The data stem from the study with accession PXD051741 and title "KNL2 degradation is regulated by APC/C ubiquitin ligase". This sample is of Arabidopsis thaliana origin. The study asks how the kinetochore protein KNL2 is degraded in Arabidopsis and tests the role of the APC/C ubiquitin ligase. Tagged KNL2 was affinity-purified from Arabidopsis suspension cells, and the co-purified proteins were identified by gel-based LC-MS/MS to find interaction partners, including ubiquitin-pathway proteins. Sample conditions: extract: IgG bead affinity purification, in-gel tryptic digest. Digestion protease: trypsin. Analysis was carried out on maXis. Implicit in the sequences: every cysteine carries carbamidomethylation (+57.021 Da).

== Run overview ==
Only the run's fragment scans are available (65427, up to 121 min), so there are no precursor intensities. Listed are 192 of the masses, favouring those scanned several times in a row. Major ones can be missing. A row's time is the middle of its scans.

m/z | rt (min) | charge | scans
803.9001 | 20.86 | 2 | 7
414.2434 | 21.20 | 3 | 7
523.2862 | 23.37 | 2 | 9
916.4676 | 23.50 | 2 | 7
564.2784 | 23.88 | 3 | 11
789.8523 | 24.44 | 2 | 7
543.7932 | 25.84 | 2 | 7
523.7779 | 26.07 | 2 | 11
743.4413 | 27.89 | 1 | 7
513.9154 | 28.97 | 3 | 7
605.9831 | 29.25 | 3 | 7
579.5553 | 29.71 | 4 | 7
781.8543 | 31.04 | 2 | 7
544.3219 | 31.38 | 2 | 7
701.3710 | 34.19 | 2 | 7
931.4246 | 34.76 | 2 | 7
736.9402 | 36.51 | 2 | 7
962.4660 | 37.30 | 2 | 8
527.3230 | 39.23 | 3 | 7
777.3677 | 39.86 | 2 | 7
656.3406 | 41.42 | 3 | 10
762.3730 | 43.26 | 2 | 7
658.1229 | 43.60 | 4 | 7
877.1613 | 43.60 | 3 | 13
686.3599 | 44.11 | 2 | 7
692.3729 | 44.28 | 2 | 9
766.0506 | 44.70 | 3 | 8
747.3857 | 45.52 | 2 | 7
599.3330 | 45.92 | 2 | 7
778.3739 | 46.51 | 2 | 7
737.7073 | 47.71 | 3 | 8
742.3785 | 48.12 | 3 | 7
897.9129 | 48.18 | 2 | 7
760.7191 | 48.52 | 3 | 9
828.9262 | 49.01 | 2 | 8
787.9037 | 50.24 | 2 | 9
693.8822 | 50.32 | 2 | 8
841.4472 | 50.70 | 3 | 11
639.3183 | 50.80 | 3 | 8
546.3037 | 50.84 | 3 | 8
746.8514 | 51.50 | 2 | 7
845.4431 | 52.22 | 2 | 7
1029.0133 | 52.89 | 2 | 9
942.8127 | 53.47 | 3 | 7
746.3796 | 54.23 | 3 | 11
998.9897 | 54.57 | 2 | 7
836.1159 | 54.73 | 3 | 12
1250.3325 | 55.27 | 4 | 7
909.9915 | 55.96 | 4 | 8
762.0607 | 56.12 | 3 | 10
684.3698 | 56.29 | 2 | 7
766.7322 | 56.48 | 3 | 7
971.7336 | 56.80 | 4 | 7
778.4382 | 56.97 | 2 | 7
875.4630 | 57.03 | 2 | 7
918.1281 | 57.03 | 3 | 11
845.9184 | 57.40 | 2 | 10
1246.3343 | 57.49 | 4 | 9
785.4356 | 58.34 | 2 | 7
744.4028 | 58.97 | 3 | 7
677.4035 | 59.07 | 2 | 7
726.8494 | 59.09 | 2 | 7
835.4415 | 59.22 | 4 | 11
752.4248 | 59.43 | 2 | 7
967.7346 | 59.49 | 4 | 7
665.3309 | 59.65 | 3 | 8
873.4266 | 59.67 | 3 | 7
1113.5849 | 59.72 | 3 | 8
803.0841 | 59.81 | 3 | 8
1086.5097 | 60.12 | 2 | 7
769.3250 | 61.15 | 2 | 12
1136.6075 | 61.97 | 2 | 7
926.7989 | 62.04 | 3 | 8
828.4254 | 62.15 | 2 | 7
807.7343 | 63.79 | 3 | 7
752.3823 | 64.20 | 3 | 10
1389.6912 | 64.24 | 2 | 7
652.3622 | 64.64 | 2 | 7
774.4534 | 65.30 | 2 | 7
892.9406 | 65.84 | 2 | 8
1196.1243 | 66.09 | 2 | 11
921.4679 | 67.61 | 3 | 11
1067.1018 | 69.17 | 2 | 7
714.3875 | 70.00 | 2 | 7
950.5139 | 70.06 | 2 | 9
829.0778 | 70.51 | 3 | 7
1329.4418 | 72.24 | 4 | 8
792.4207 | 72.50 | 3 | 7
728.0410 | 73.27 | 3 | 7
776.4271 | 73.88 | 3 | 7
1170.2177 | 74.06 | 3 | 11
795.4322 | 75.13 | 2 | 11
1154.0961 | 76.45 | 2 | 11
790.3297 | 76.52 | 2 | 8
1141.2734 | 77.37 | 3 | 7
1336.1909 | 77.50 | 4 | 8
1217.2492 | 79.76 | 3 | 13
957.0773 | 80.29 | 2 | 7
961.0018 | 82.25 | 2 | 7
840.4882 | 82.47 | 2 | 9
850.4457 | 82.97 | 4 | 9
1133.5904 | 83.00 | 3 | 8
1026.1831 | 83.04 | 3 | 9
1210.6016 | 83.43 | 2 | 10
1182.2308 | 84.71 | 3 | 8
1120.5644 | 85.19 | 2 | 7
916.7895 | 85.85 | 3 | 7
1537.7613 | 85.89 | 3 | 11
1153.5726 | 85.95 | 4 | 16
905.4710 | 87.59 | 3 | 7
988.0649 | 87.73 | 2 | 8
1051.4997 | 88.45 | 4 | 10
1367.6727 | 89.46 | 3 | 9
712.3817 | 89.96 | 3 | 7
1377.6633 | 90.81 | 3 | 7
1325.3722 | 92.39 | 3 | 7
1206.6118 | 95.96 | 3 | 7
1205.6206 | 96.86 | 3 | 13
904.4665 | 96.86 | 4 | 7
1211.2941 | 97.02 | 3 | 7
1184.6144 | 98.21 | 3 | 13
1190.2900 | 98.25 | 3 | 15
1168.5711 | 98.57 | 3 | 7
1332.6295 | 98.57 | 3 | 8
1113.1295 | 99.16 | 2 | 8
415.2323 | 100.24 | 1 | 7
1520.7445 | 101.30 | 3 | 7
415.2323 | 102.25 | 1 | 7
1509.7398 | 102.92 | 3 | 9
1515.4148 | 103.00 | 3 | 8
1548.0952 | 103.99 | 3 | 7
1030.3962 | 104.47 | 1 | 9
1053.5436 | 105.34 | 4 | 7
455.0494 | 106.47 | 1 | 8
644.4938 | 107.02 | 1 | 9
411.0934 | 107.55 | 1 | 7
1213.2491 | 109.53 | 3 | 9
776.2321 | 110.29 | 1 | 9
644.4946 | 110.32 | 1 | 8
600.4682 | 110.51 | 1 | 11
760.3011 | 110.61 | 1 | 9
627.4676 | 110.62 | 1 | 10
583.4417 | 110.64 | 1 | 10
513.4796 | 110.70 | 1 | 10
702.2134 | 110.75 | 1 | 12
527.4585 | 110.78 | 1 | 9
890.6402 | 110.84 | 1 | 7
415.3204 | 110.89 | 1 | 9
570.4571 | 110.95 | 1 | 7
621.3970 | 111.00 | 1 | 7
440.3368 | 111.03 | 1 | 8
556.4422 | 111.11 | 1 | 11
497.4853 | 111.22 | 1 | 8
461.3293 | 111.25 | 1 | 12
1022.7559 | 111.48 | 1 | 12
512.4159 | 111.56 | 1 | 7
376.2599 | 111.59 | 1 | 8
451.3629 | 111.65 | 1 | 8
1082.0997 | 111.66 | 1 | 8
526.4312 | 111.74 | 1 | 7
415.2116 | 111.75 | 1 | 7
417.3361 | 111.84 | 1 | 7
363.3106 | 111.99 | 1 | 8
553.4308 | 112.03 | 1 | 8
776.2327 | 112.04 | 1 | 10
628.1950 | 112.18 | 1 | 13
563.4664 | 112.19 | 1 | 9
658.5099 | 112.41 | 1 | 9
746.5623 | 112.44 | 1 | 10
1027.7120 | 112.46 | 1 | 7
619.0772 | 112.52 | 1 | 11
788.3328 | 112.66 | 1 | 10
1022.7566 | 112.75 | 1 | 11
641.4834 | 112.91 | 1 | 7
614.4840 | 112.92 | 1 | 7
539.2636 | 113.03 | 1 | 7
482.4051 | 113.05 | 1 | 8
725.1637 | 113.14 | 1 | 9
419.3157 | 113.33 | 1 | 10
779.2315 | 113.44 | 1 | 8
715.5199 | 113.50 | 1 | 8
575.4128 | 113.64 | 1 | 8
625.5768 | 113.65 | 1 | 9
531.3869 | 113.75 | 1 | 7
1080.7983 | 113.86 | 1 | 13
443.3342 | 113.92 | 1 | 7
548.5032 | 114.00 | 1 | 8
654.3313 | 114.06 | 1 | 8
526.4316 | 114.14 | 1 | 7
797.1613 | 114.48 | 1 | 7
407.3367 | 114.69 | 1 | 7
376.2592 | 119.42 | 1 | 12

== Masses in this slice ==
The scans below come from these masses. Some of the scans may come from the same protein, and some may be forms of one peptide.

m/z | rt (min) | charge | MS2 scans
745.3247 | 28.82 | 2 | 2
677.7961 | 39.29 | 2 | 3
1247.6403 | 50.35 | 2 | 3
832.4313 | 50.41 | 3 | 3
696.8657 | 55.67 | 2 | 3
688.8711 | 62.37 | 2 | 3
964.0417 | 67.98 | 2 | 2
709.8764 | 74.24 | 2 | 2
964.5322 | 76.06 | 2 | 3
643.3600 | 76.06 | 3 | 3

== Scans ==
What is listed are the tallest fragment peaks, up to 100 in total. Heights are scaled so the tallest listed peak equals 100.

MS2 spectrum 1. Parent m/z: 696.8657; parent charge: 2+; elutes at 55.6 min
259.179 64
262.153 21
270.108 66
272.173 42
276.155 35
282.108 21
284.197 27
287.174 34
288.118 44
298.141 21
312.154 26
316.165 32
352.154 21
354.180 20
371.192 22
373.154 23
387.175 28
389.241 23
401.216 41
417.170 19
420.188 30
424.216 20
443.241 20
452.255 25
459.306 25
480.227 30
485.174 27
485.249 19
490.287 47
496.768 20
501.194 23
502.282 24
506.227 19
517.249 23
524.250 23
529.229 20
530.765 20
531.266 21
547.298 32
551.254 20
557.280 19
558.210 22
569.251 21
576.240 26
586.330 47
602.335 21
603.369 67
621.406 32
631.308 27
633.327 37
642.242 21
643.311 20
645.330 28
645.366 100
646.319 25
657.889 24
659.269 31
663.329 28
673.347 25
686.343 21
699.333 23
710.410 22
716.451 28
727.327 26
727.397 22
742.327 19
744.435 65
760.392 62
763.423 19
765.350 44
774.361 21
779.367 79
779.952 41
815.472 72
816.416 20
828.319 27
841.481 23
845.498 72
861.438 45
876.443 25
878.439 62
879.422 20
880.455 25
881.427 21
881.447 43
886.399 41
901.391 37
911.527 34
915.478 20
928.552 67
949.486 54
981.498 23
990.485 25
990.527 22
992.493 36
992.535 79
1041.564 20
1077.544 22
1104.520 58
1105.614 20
Best match: ASELM[Oxidation]ELLTLEK (secure)
Source protein: Protein ENHANCER OF LHP1 1 (EOL1, F4JF14)
Labelled peaks: y2 (276.16) | y3 (389.24) | y4 (490.29) | y5 (603.37) | y6 (716.45) | y7 (845.50) | y8 (992.54) | y8++ (496.77) | y9 (1105.61) | b3 (288.12) | b3-H2O (270.11) | b6-H2O (659.27)

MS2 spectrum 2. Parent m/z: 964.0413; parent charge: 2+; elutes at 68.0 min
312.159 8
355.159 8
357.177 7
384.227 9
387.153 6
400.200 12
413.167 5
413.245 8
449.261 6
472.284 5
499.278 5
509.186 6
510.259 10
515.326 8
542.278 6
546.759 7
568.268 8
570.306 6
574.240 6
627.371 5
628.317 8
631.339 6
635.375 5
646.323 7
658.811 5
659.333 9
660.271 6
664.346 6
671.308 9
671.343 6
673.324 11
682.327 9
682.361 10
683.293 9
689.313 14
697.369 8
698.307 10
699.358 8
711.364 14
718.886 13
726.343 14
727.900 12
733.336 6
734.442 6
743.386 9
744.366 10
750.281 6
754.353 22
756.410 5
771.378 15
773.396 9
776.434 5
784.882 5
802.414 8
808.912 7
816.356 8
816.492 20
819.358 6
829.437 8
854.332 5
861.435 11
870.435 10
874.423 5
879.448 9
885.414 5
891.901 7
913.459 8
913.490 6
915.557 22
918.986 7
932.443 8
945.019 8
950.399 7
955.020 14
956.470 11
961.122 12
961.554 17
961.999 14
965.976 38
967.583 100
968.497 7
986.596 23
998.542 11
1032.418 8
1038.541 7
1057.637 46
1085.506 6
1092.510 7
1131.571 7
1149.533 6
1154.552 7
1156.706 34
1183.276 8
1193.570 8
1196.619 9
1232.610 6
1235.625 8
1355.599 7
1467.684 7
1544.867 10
Best match: VVANGSGWVAAVTSLNLLR (probable)
Source protein: Protein ENHANCER OF LHP1 1 (EOL1, F4JF14)
Labelled peaks: y4 (515.33) | y7 (816.49) | y8 (915.56) | y9 (986.60) | y10 (1057.64) | y11 (1156.71) | b4 (384.23) | b8 (771.38) | b9 (870.44) | b6-H2O (510.26) | b7-NH3 (568.27) | b8-NH3 (754.35) | a8 (743.39) | p-H2O++ (955.02)

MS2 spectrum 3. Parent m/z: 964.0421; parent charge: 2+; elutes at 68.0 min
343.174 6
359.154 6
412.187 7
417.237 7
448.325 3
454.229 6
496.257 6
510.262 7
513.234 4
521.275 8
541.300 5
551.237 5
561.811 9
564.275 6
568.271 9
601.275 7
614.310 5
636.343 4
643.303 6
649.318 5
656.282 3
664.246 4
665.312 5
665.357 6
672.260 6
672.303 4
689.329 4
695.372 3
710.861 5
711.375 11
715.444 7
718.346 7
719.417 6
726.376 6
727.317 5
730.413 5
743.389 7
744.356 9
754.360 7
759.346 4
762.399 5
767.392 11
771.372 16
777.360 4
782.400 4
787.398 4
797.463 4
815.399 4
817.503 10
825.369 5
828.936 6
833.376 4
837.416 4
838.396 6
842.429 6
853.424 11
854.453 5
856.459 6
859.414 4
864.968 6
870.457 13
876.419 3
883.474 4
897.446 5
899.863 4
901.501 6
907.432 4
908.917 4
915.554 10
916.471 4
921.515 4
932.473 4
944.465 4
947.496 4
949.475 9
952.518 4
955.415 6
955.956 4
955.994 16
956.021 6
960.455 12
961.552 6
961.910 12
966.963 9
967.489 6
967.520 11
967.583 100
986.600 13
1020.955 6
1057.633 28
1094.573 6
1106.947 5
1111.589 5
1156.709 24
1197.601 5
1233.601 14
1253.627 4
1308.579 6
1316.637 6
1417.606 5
Same precursor as scan 2 and at about the same time. The peaks in common include that scan's b8, y8, y9, y10 and y11.
Best match: VVANGSGWVAAVTSLNLLR (probable)
Source protein: Protein ENHANCER OF LHP1 1 (EOL1, F4JF14)
Labelled peaks: y6 (715.44) | y8 (915.55) | y9 (986.60) | y10 (1057.63) | y11 (1156.71) | y17++ (864.97) | b8 (771.37) | b9 (870.46) | b12 (1111.59) | y17-NH3++ (856.46) | b6-H2O (510.26) | b7-NH3 (568.27) | b8-NH3 (754.36) | b9-NH3 (853.42) | b12-NH3 (1094.57) | int. GWV (343.17)

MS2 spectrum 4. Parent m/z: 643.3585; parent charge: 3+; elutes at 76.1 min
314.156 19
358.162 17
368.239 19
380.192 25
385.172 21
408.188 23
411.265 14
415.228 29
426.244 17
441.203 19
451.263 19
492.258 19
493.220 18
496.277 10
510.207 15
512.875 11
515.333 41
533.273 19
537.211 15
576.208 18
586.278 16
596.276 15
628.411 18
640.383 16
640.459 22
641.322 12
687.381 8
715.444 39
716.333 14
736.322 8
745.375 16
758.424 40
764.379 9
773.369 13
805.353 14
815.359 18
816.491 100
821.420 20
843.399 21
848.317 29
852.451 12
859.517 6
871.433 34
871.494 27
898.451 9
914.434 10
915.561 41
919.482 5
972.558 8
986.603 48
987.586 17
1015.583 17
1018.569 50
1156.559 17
Relative to scan 3, the neutral mass is about 0.98 Da heavier. The peaks in common include that scan's y6, y8 and y9. Shifted by that mass: that scan's b9 to 871.43.
Best match: VVAN[Deamidated]GSGWVAAVTSLNLLR (probable)
Source protein: Protein ENHANCER OF LHP1 1 (EOL1, F4JF14)
Labelled peaks: y4 (515.33) | y5 (628.41) | y6 (715.44) | y7 (816.49) | y8 (915.56) | y9 (986.60) | b7 (586.28) | b9 (871.43) | y16-NH3++ (821.42)

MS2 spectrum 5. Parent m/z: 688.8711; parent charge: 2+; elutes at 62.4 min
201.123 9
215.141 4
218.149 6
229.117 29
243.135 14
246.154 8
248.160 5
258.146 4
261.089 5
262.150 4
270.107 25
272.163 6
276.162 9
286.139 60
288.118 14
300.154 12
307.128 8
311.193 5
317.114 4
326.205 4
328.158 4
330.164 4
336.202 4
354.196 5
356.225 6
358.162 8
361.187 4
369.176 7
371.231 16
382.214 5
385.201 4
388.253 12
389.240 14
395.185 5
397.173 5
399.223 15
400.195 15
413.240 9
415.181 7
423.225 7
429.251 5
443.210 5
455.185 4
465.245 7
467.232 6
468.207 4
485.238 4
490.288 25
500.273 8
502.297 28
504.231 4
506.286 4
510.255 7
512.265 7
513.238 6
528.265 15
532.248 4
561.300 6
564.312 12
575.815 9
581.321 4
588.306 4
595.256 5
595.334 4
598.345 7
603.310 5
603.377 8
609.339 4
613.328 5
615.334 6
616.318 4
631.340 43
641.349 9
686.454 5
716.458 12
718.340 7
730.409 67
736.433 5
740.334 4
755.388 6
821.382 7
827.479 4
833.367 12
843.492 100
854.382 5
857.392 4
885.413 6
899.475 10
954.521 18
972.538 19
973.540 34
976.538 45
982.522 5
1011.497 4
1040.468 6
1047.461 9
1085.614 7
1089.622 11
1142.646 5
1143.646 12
Against scan 1, the neutral mass is about 15.99 Da lighter. Shared peaks include that scan's b3, y3, y4, y5 and y6. Moved by the same mass: that scan's y8 to 976.54, y9 to 1089.62.
Best match: ASELMELLTLEK (secure)
Source protein: Protein ENHANCER OF LHP1 1 (EOL1, F4JF14)
Labelled peaks: y3 (389.24) | y4 (490.29) | y5 (603.38) | y6 (716.46) | y8 (976.54) | y9 (1089.62) | b3 (288.12) | b5 (532.25) | y2-H2O (258.15) | y3-H2O (371.23) | y7-H2O (827.48) | b3-H2O (270.11)

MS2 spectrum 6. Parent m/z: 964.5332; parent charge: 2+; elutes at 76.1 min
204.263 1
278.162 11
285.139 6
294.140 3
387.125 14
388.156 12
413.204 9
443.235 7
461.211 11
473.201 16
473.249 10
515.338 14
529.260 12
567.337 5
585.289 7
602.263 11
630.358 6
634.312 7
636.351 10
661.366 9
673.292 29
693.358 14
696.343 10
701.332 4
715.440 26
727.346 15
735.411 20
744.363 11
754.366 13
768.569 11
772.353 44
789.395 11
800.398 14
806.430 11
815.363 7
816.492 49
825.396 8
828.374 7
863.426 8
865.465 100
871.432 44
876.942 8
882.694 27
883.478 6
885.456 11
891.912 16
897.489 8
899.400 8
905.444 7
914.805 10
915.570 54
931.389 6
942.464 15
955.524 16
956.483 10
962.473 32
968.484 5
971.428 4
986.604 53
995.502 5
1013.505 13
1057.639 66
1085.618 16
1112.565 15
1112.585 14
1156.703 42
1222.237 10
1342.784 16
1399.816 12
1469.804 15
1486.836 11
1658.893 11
Same neutral mass as scan 4, in a different charge state and at about the same time. Shared peaks include scan 4's b9, y4, y6, y7, y8 and y9.
Best match: VVAN[Deamidated]GSGWVAAVTSLNLLR (secure)
Source protein: Protein ENHANCER OF LHP1 1 (EOL1, F4JF14)
Labelled peaks: y4 (515.34) | y6 (715.44) | y7 (816.49) | y8 (915.57) | y9 (986.60) | y10 (1057.64) | y11 (1156.70) | y12 (1342.78) | y13 (1399.82) | y14 (1486.84) | y16 (1658.89) | y17++ (865.47) | b6 (529.26) | b8 (772.35) | b9 (871.43) | b10 (942.46) | b11 (1013.51) | b12 (1112.57) | y14-NH3 (1469.80) | y14-NH3++ (735.41) | b8-H2O (754.37) | b11-H2O (995.50) | a8 (744.36) | p-H2O++ (955.52)

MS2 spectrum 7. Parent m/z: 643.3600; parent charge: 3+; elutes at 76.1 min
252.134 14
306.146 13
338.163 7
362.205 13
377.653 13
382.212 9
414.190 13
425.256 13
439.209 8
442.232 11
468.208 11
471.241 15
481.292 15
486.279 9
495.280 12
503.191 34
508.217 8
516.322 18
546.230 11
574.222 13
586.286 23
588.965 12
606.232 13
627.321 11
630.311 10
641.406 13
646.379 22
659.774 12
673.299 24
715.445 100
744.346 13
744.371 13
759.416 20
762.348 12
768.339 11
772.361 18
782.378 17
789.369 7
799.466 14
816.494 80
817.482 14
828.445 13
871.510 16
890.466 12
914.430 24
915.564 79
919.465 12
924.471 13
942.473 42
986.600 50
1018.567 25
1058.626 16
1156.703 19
Same precursor as scan 4 and at about the same time. Shared peaks include that scan's b7, y6, y7, y8 and y9.
Best match: VVAN[Deamidated]GSGWVAAVTSLNLLR (favoured)
Source protein: Protein ENHANCER OF LHP1 1 (EOL1, F4JF14), if the peptide is right
Labelled peaks: y6 (715.45) | y7 (816.49) | y8 (915.56) | y9 (986.60) | y11 (1156.70) | b5 (442.23) | b7 (586.29) | b8 (772.36) | b10 (942.47) | y7-NH3 (799.47) | b10-H2O (924.47) | a8 (744.37)

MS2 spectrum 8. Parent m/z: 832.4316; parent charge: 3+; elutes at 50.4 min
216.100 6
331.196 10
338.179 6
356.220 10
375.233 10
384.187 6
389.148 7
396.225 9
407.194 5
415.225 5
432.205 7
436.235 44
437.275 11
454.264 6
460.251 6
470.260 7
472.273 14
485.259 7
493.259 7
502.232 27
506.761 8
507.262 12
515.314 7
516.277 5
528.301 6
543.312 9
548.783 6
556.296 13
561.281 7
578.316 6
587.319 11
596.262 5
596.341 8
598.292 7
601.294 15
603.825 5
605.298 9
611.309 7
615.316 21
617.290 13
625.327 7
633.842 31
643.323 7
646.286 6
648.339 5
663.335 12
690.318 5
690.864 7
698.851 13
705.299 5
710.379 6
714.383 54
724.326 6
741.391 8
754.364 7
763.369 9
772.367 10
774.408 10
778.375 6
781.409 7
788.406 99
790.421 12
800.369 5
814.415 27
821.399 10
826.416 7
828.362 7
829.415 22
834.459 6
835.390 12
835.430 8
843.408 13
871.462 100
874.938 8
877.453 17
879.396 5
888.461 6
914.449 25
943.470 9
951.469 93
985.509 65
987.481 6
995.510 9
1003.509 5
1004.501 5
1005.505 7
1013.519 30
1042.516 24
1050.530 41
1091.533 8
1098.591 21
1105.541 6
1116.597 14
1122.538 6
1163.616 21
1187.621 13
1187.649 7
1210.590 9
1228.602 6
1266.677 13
Best match: LLEEASEAAVTNPALNPNGEVVTR with an M+1 precursor (secure)
Source protein: Protein ENHANCER OF LHP1 1 (EOL1, F4JF14)
Labelled peaks: y3 (375.23) | y7 (774.41) | y8 (871.46) | y8++ (436.24) | y9 (985.51) | y9++ (493.26) | y10 (1098.59) | y12 (1266.68) | y12++ (633.84) | y13++ (690.86) | y14++ (741.39) | y20++ (1005.51) | b3 (356.22) | b4 (485.26) | b5 (556.30) | b6 (643.32) | b7 (772.37) | b8 (843.41) | b9 (914.45) | b10 (1013.52) | b12 (1228.60) | b6-H2O (625.33) | b7-H2O (754.36) | b10-H2O (995.51) | b12-H2O (1210.59) | a5 (528.30) | p-NH3+++ (826.42) | int. TNPA (384.19) | int. NPAL (396.23)

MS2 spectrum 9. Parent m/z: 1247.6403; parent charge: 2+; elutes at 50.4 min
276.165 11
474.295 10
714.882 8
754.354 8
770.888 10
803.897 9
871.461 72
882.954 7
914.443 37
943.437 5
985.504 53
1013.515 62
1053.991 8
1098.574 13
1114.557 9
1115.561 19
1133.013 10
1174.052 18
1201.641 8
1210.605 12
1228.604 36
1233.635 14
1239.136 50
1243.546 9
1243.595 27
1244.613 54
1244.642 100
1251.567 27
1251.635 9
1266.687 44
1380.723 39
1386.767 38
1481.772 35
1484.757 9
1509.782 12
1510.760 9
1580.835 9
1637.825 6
Best match: LLEEASEAAVTNPALNPNGEVVTR (probable)
Source protein: Protein ENHANCER OF LHP1 1 (EOL1, F4JF14)
Labelled peaks: y2 (276.17) | y4 (474.30) | y8 (871.46) | y9 (985.50) | y10 (1098.57) | y12 (1266.69) | y13 (1380.72) | y14 (1481.77) | y15 (1580.84) | b9 (914.44) | b10 (1013.52) | b11 (1114.56) | b12 (1228.60) | b15 (1509.78) | b7-H2O (754.35) | b12-H2O (1210.61) | p-NH3++ (1239.14)

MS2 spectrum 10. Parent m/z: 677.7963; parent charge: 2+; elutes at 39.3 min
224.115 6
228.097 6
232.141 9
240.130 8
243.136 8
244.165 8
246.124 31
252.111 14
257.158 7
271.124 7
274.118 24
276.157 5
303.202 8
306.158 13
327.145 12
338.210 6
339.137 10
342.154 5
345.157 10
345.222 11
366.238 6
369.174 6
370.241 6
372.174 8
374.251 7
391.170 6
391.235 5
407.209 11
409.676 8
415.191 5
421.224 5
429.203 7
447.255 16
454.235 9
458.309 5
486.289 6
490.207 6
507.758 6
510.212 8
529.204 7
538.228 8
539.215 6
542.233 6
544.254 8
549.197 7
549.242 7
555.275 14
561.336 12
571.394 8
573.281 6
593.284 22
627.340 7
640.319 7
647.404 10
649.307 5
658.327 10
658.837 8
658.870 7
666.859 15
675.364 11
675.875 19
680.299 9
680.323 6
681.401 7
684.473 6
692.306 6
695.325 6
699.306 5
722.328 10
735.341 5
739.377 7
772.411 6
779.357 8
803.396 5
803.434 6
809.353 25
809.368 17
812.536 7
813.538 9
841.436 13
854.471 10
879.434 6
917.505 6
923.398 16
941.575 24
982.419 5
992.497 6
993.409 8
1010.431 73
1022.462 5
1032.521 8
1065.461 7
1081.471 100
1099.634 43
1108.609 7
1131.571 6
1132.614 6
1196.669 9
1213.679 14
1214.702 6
Best match: SWASNSEWTMR (secure)
Source protein: Protein ENHANCER OF LHP1 1 (EOL1, F4JF14)
Labelled peaks: y2 (306.16) | y3 (407.21) | y4 (593.28) | y5 (722.33) | y6 (809.37) | y7 (923.40) | y8 (1010.43) | y9 (1081.47) | b2 (274.12) | b3 (345.16) | y8-NH3 (993.41) | b3-H2O (327.15) | b5-NH3 (529.20) | a2 (246.12)

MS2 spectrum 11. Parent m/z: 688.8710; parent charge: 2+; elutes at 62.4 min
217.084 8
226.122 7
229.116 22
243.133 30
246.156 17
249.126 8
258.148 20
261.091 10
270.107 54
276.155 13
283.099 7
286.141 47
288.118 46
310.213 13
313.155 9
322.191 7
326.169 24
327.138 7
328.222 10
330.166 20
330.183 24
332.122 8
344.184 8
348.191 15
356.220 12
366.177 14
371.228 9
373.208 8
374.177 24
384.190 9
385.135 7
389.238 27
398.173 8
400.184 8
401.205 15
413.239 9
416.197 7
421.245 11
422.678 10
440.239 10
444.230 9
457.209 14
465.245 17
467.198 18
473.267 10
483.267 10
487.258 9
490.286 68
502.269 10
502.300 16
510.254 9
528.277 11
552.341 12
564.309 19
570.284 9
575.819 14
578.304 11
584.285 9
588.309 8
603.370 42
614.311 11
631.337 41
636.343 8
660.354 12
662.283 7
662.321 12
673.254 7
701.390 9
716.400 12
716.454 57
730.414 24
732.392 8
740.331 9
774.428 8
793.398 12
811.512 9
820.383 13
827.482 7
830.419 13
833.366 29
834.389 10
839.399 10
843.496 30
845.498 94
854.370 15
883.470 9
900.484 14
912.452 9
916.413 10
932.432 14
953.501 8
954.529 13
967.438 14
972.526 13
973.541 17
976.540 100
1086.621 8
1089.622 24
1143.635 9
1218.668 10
Same precursor as scan 5 and at about the same time. Shared peaks include that scan's b3, y3, y4, y5, y6, y8 and y9.
Best match: ASELMELLTLEK (secure)
Source protein: Protein ENHANCER OF LHP1 1 (EOL1, F4JF14)
Labelled peaks: y2 (276.16) | y3 (389.24) | y4 (490.29) | y5 (603.37) | y6 (716.45) | y7 (845.50) | y8 (976.54) | y9 (1089.62) | y10 (1218.67) | b3 (288.12) | b4 (401.21) | y3-H2O (371.23) | y7-H2O (827.48) | b3-H2O (270.11) | a4 (373.21) | int. LLT-H2O (310.21) | int. TLE-H2O (326.17) | int. LLT (328.22) | int. SEL (330.17) | int. TLE (344.18) | int. ELL (356.22) | int. ELM (374.18) | int. LMEL (487.26)

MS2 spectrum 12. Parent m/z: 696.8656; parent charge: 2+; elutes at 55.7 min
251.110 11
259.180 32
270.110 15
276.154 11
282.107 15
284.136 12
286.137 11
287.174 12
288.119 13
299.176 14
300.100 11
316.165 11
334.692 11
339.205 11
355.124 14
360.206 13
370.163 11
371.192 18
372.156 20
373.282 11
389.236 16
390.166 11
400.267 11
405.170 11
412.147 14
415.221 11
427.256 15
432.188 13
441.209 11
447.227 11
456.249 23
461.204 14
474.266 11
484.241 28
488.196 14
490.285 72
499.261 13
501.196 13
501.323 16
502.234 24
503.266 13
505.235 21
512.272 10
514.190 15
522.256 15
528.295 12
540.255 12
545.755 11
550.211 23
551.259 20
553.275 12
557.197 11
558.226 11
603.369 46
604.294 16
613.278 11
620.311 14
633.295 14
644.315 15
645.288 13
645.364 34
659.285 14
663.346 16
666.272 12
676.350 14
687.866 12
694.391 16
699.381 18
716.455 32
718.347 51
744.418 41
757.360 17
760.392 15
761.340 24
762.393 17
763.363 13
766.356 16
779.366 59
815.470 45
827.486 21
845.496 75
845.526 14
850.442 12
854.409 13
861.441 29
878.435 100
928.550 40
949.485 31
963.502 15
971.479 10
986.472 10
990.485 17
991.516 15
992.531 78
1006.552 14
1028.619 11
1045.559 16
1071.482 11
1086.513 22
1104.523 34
Same precursor as scan 1 and at about the same time. Recurring here: that scan's b3, y2, y3, y4, y5, y6, y7 and y8.
Best match: ASELM[Oxidation]ELLTLEK (secure)
Source protein: Protein ENHANCER OF LHP1 1 (EOL1, F4JF14)
Labelled peaks: y2 (276.15) | y3 (389.24) | y4 (490.29) | y5 (603.37) | y6 (716.46) | y7 (845.50) | y8 (992.53) | b3 (288.12) | y7-H2O (827.49) | b3-H2O (270.11) | b5-CH4SO (484.24) | b6-CH4SO (613.28) | b9-H2O (986.47) | p-H2O++ (687.87) | int. ELM[Oxidation]-H2O (372.16) | int. ELM[Oxidation] (390.17)

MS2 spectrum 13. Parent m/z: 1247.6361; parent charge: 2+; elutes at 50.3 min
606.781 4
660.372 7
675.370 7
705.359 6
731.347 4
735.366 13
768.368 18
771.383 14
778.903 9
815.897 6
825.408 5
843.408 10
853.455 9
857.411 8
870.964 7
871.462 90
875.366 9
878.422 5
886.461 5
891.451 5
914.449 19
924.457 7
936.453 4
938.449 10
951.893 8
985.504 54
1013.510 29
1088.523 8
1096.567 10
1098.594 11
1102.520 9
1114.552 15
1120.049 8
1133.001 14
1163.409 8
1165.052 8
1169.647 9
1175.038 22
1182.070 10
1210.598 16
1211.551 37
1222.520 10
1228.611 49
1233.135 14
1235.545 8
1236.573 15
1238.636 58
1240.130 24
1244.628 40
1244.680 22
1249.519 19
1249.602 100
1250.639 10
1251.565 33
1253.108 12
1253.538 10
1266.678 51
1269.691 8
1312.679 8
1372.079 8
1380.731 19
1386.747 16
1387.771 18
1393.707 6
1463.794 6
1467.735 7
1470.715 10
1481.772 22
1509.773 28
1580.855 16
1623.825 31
Same precursor as scan 9 and at about the same time. The peaks in common include that scan's b15, y8, y9, y10, y12, y13, y14 and y15.
Best match: LLEEASEAAVTNPALNPNGEVVTR (probable)
Source protein: Protein ENHANCER OF LHP1 1 (EOL1, F4JF14)
Labelled peaks: y6 (660.37) | y8 (871.46) | y9 (985.50) | y10 (1098.59) | y11 (1169.65) | y12 (1266.68) | y13 (1380.73) | y14 (1481.77) | y15 (1580.86) | b8 (843.41) | b9 (914.45) | b10 (1013.51) | b11 (1114.55) | b12 (1228.61) | b15 (1509.77) | b16 (1623.83) | y8-H2O (853.46) | b8-H2O (825.41) | b11-H2O (1096.57) | b12-H2O (1210.60) | p-H2O++ (1238.64)

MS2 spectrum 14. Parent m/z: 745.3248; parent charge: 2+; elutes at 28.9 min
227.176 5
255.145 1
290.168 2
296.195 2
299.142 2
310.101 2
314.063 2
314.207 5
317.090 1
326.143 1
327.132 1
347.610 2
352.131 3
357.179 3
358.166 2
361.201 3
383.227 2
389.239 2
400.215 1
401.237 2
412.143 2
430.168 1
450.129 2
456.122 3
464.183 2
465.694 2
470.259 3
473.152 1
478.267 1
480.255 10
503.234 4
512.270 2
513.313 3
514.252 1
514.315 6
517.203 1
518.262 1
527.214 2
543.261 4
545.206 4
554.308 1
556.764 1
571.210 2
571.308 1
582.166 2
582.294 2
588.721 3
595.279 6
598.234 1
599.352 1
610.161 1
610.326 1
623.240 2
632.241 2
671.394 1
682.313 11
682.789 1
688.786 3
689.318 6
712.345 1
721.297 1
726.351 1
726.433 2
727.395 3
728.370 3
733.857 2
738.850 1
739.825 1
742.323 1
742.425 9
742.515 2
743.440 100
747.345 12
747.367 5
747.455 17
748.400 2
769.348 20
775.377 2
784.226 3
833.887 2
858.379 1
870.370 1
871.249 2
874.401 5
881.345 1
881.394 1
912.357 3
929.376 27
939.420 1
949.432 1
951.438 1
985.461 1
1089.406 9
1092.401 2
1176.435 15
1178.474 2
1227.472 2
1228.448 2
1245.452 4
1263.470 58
Best match: LISSCCSSDSFAR (secure)
Source protein: Protein ENHANCER OF LHP1 1 (EOL1, F4JF14)
Labelled peaks: y4 (480.26) | y5 (595.28) | y6 (682.31) | y7 (769.35) | y8 (929.38) | y9 (1089.41) | y9++ (545.21) | y10 (1176.44) | y10++ (588.72) | y11 (1263.47) | y11++ (632.24) | y12++ (688.79) | b2 (227.18) | b3 (314.21) | b4 (401.24) | b6 (721.30) | y8-NH3 (912.36) | y11-H2O (1245.45) | y11-H2O++ (623.24) | b3-H2O (296.20) | b4-H2O (383.23) | b5-H2O (543.26) | int. CSSD (450.13)

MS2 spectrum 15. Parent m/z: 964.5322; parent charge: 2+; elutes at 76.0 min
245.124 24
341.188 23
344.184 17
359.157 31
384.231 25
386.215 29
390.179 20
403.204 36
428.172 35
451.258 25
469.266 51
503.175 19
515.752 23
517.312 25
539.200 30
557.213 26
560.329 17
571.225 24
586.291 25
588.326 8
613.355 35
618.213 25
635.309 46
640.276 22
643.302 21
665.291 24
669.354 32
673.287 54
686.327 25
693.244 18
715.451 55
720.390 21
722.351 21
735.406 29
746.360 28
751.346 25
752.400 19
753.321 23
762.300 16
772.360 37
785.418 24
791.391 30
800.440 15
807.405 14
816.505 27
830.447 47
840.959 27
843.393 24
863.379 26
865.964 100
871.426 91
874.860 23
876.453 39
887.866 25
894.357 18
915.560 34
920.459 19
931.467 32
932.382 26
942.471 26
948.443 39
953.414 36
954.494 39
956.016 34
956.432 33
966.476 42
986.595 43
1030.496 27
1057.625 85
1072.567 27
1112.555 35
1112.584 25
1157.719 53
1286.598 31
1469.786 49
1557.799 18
The same precursor as scan 6 and at about the same time. Recurring here: that scan's b9, b10, b12, y6, y7, y8, y9 and y10.
Best match: VVAN[Deamidated]GSGWVAAVTSLNLLR (favoured)
Source protein: Protein ENHANCER OF LHP1 1 (EOL1, F4JF14), if the peptide is right
Labelled peaks: y6 (715.45) | y7 (816.51) | y8 (915.56) | y9 (986.60) | y10 (1057.63) | b7 (586.29) | b8 (772.36) | b9 (871.43) | b10 (942.47) | b12 (1112.58) | y14-NH3 (1469.79) | y14-NH3++ (735.41) | p-NH3++ (956.02)

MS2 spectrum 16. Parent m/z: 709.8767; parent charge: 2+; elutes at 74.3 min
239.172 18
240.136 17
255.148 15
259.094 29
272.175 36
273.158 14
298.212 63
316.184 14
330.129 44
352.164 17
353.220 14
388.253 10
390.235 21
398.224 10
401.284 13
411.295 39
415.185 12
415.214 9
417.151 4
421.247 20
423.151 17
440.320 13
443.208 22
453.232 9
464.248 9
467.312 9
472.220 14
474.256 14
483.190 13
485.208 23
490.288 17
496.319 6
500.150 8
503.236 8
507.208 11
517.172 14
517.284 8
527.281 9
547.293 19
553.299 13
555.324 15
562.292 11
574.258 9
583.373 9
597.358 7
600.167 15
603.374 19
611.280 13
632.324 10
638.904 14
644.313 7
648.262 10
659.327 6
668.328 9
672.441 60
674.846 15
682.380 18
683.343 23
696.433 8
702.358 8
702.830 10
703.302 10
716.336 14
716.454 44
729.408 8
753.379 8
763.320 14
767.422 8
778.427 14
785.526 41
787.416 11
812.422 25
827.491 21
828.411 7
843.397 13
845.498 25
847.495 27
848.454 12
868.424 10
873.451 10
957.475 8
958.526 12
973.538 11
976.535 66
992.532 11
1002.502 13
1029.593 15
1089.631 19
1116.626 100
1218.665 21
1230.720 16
Relative to scan 5, this peptide measures about 42.01 Da heavier. Recurring here: scan 5's y4, y5, y6, y8 and y9. Moved by the same mass: scan 5's b3 to 330.13, b5 to 574.26.
Best match: [Acetyl]-ASELMELLTLEK (probable)
Source protein: Protein ENHANCER OF LHP1 1 (EOL1, F4JF14)
Labelled peaks: y4 (490.29) | y5 (603.37) | y6 (716.45) | y7 (845.50) | y8 (976.54) | y9 (1089.63) | y10 (1218.67) | b3 (330.13) | b4 (443.21) | b5 (574.26) | b6 (703.30) | y7-H2O (827.49) | y8-H2O (958.53)

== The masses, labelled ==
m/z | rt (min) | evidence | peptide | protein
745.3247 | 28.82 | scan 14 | LISSCCSSDSFAR | EOL1
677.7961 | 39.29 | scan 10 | SWASNSEWTMR | EOL1
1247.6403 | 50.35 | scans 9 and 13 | LLEEASEAAVTNPALNPNGEVVTR | EOL1
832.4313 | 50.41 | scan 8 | LLEEASEAAVTNPALNPNGEVVTR with an M+1 precursor | EOL1
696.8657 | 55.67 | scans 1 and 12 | ASELM[Oxidation]ELLTLEK | EOL1
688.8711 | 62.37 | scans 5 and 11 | ASELMELLTLEK | EOL1
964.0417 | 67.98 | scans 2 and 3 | VVANGSGWVAAVTSLNLLR | EOL1
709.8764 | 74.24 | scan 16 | [Acetyl]-ASELMELLTLEK | EOL1
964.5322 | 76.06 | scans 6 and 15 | VVAN[Deamidated]GSGWVAAVTSLNLLR | EOL1
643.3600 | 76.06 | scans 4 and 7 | VVAN[Deamidated]GSGWVAAVTSLNLLR | EOL1

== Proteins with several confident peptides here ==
- Scans 1, 2, 3, 4, 5, 6, 8, 9, 10, 11, 12, 13, 14 and 16: 5 peptides of Protein ENHANCER OF LHP1 1 (EOL1, F4JF14). These scans cover residues 521-531, 539-557, 773-797 and 826-849 of its 953 residues. Scans 7 and 15 may belong here too.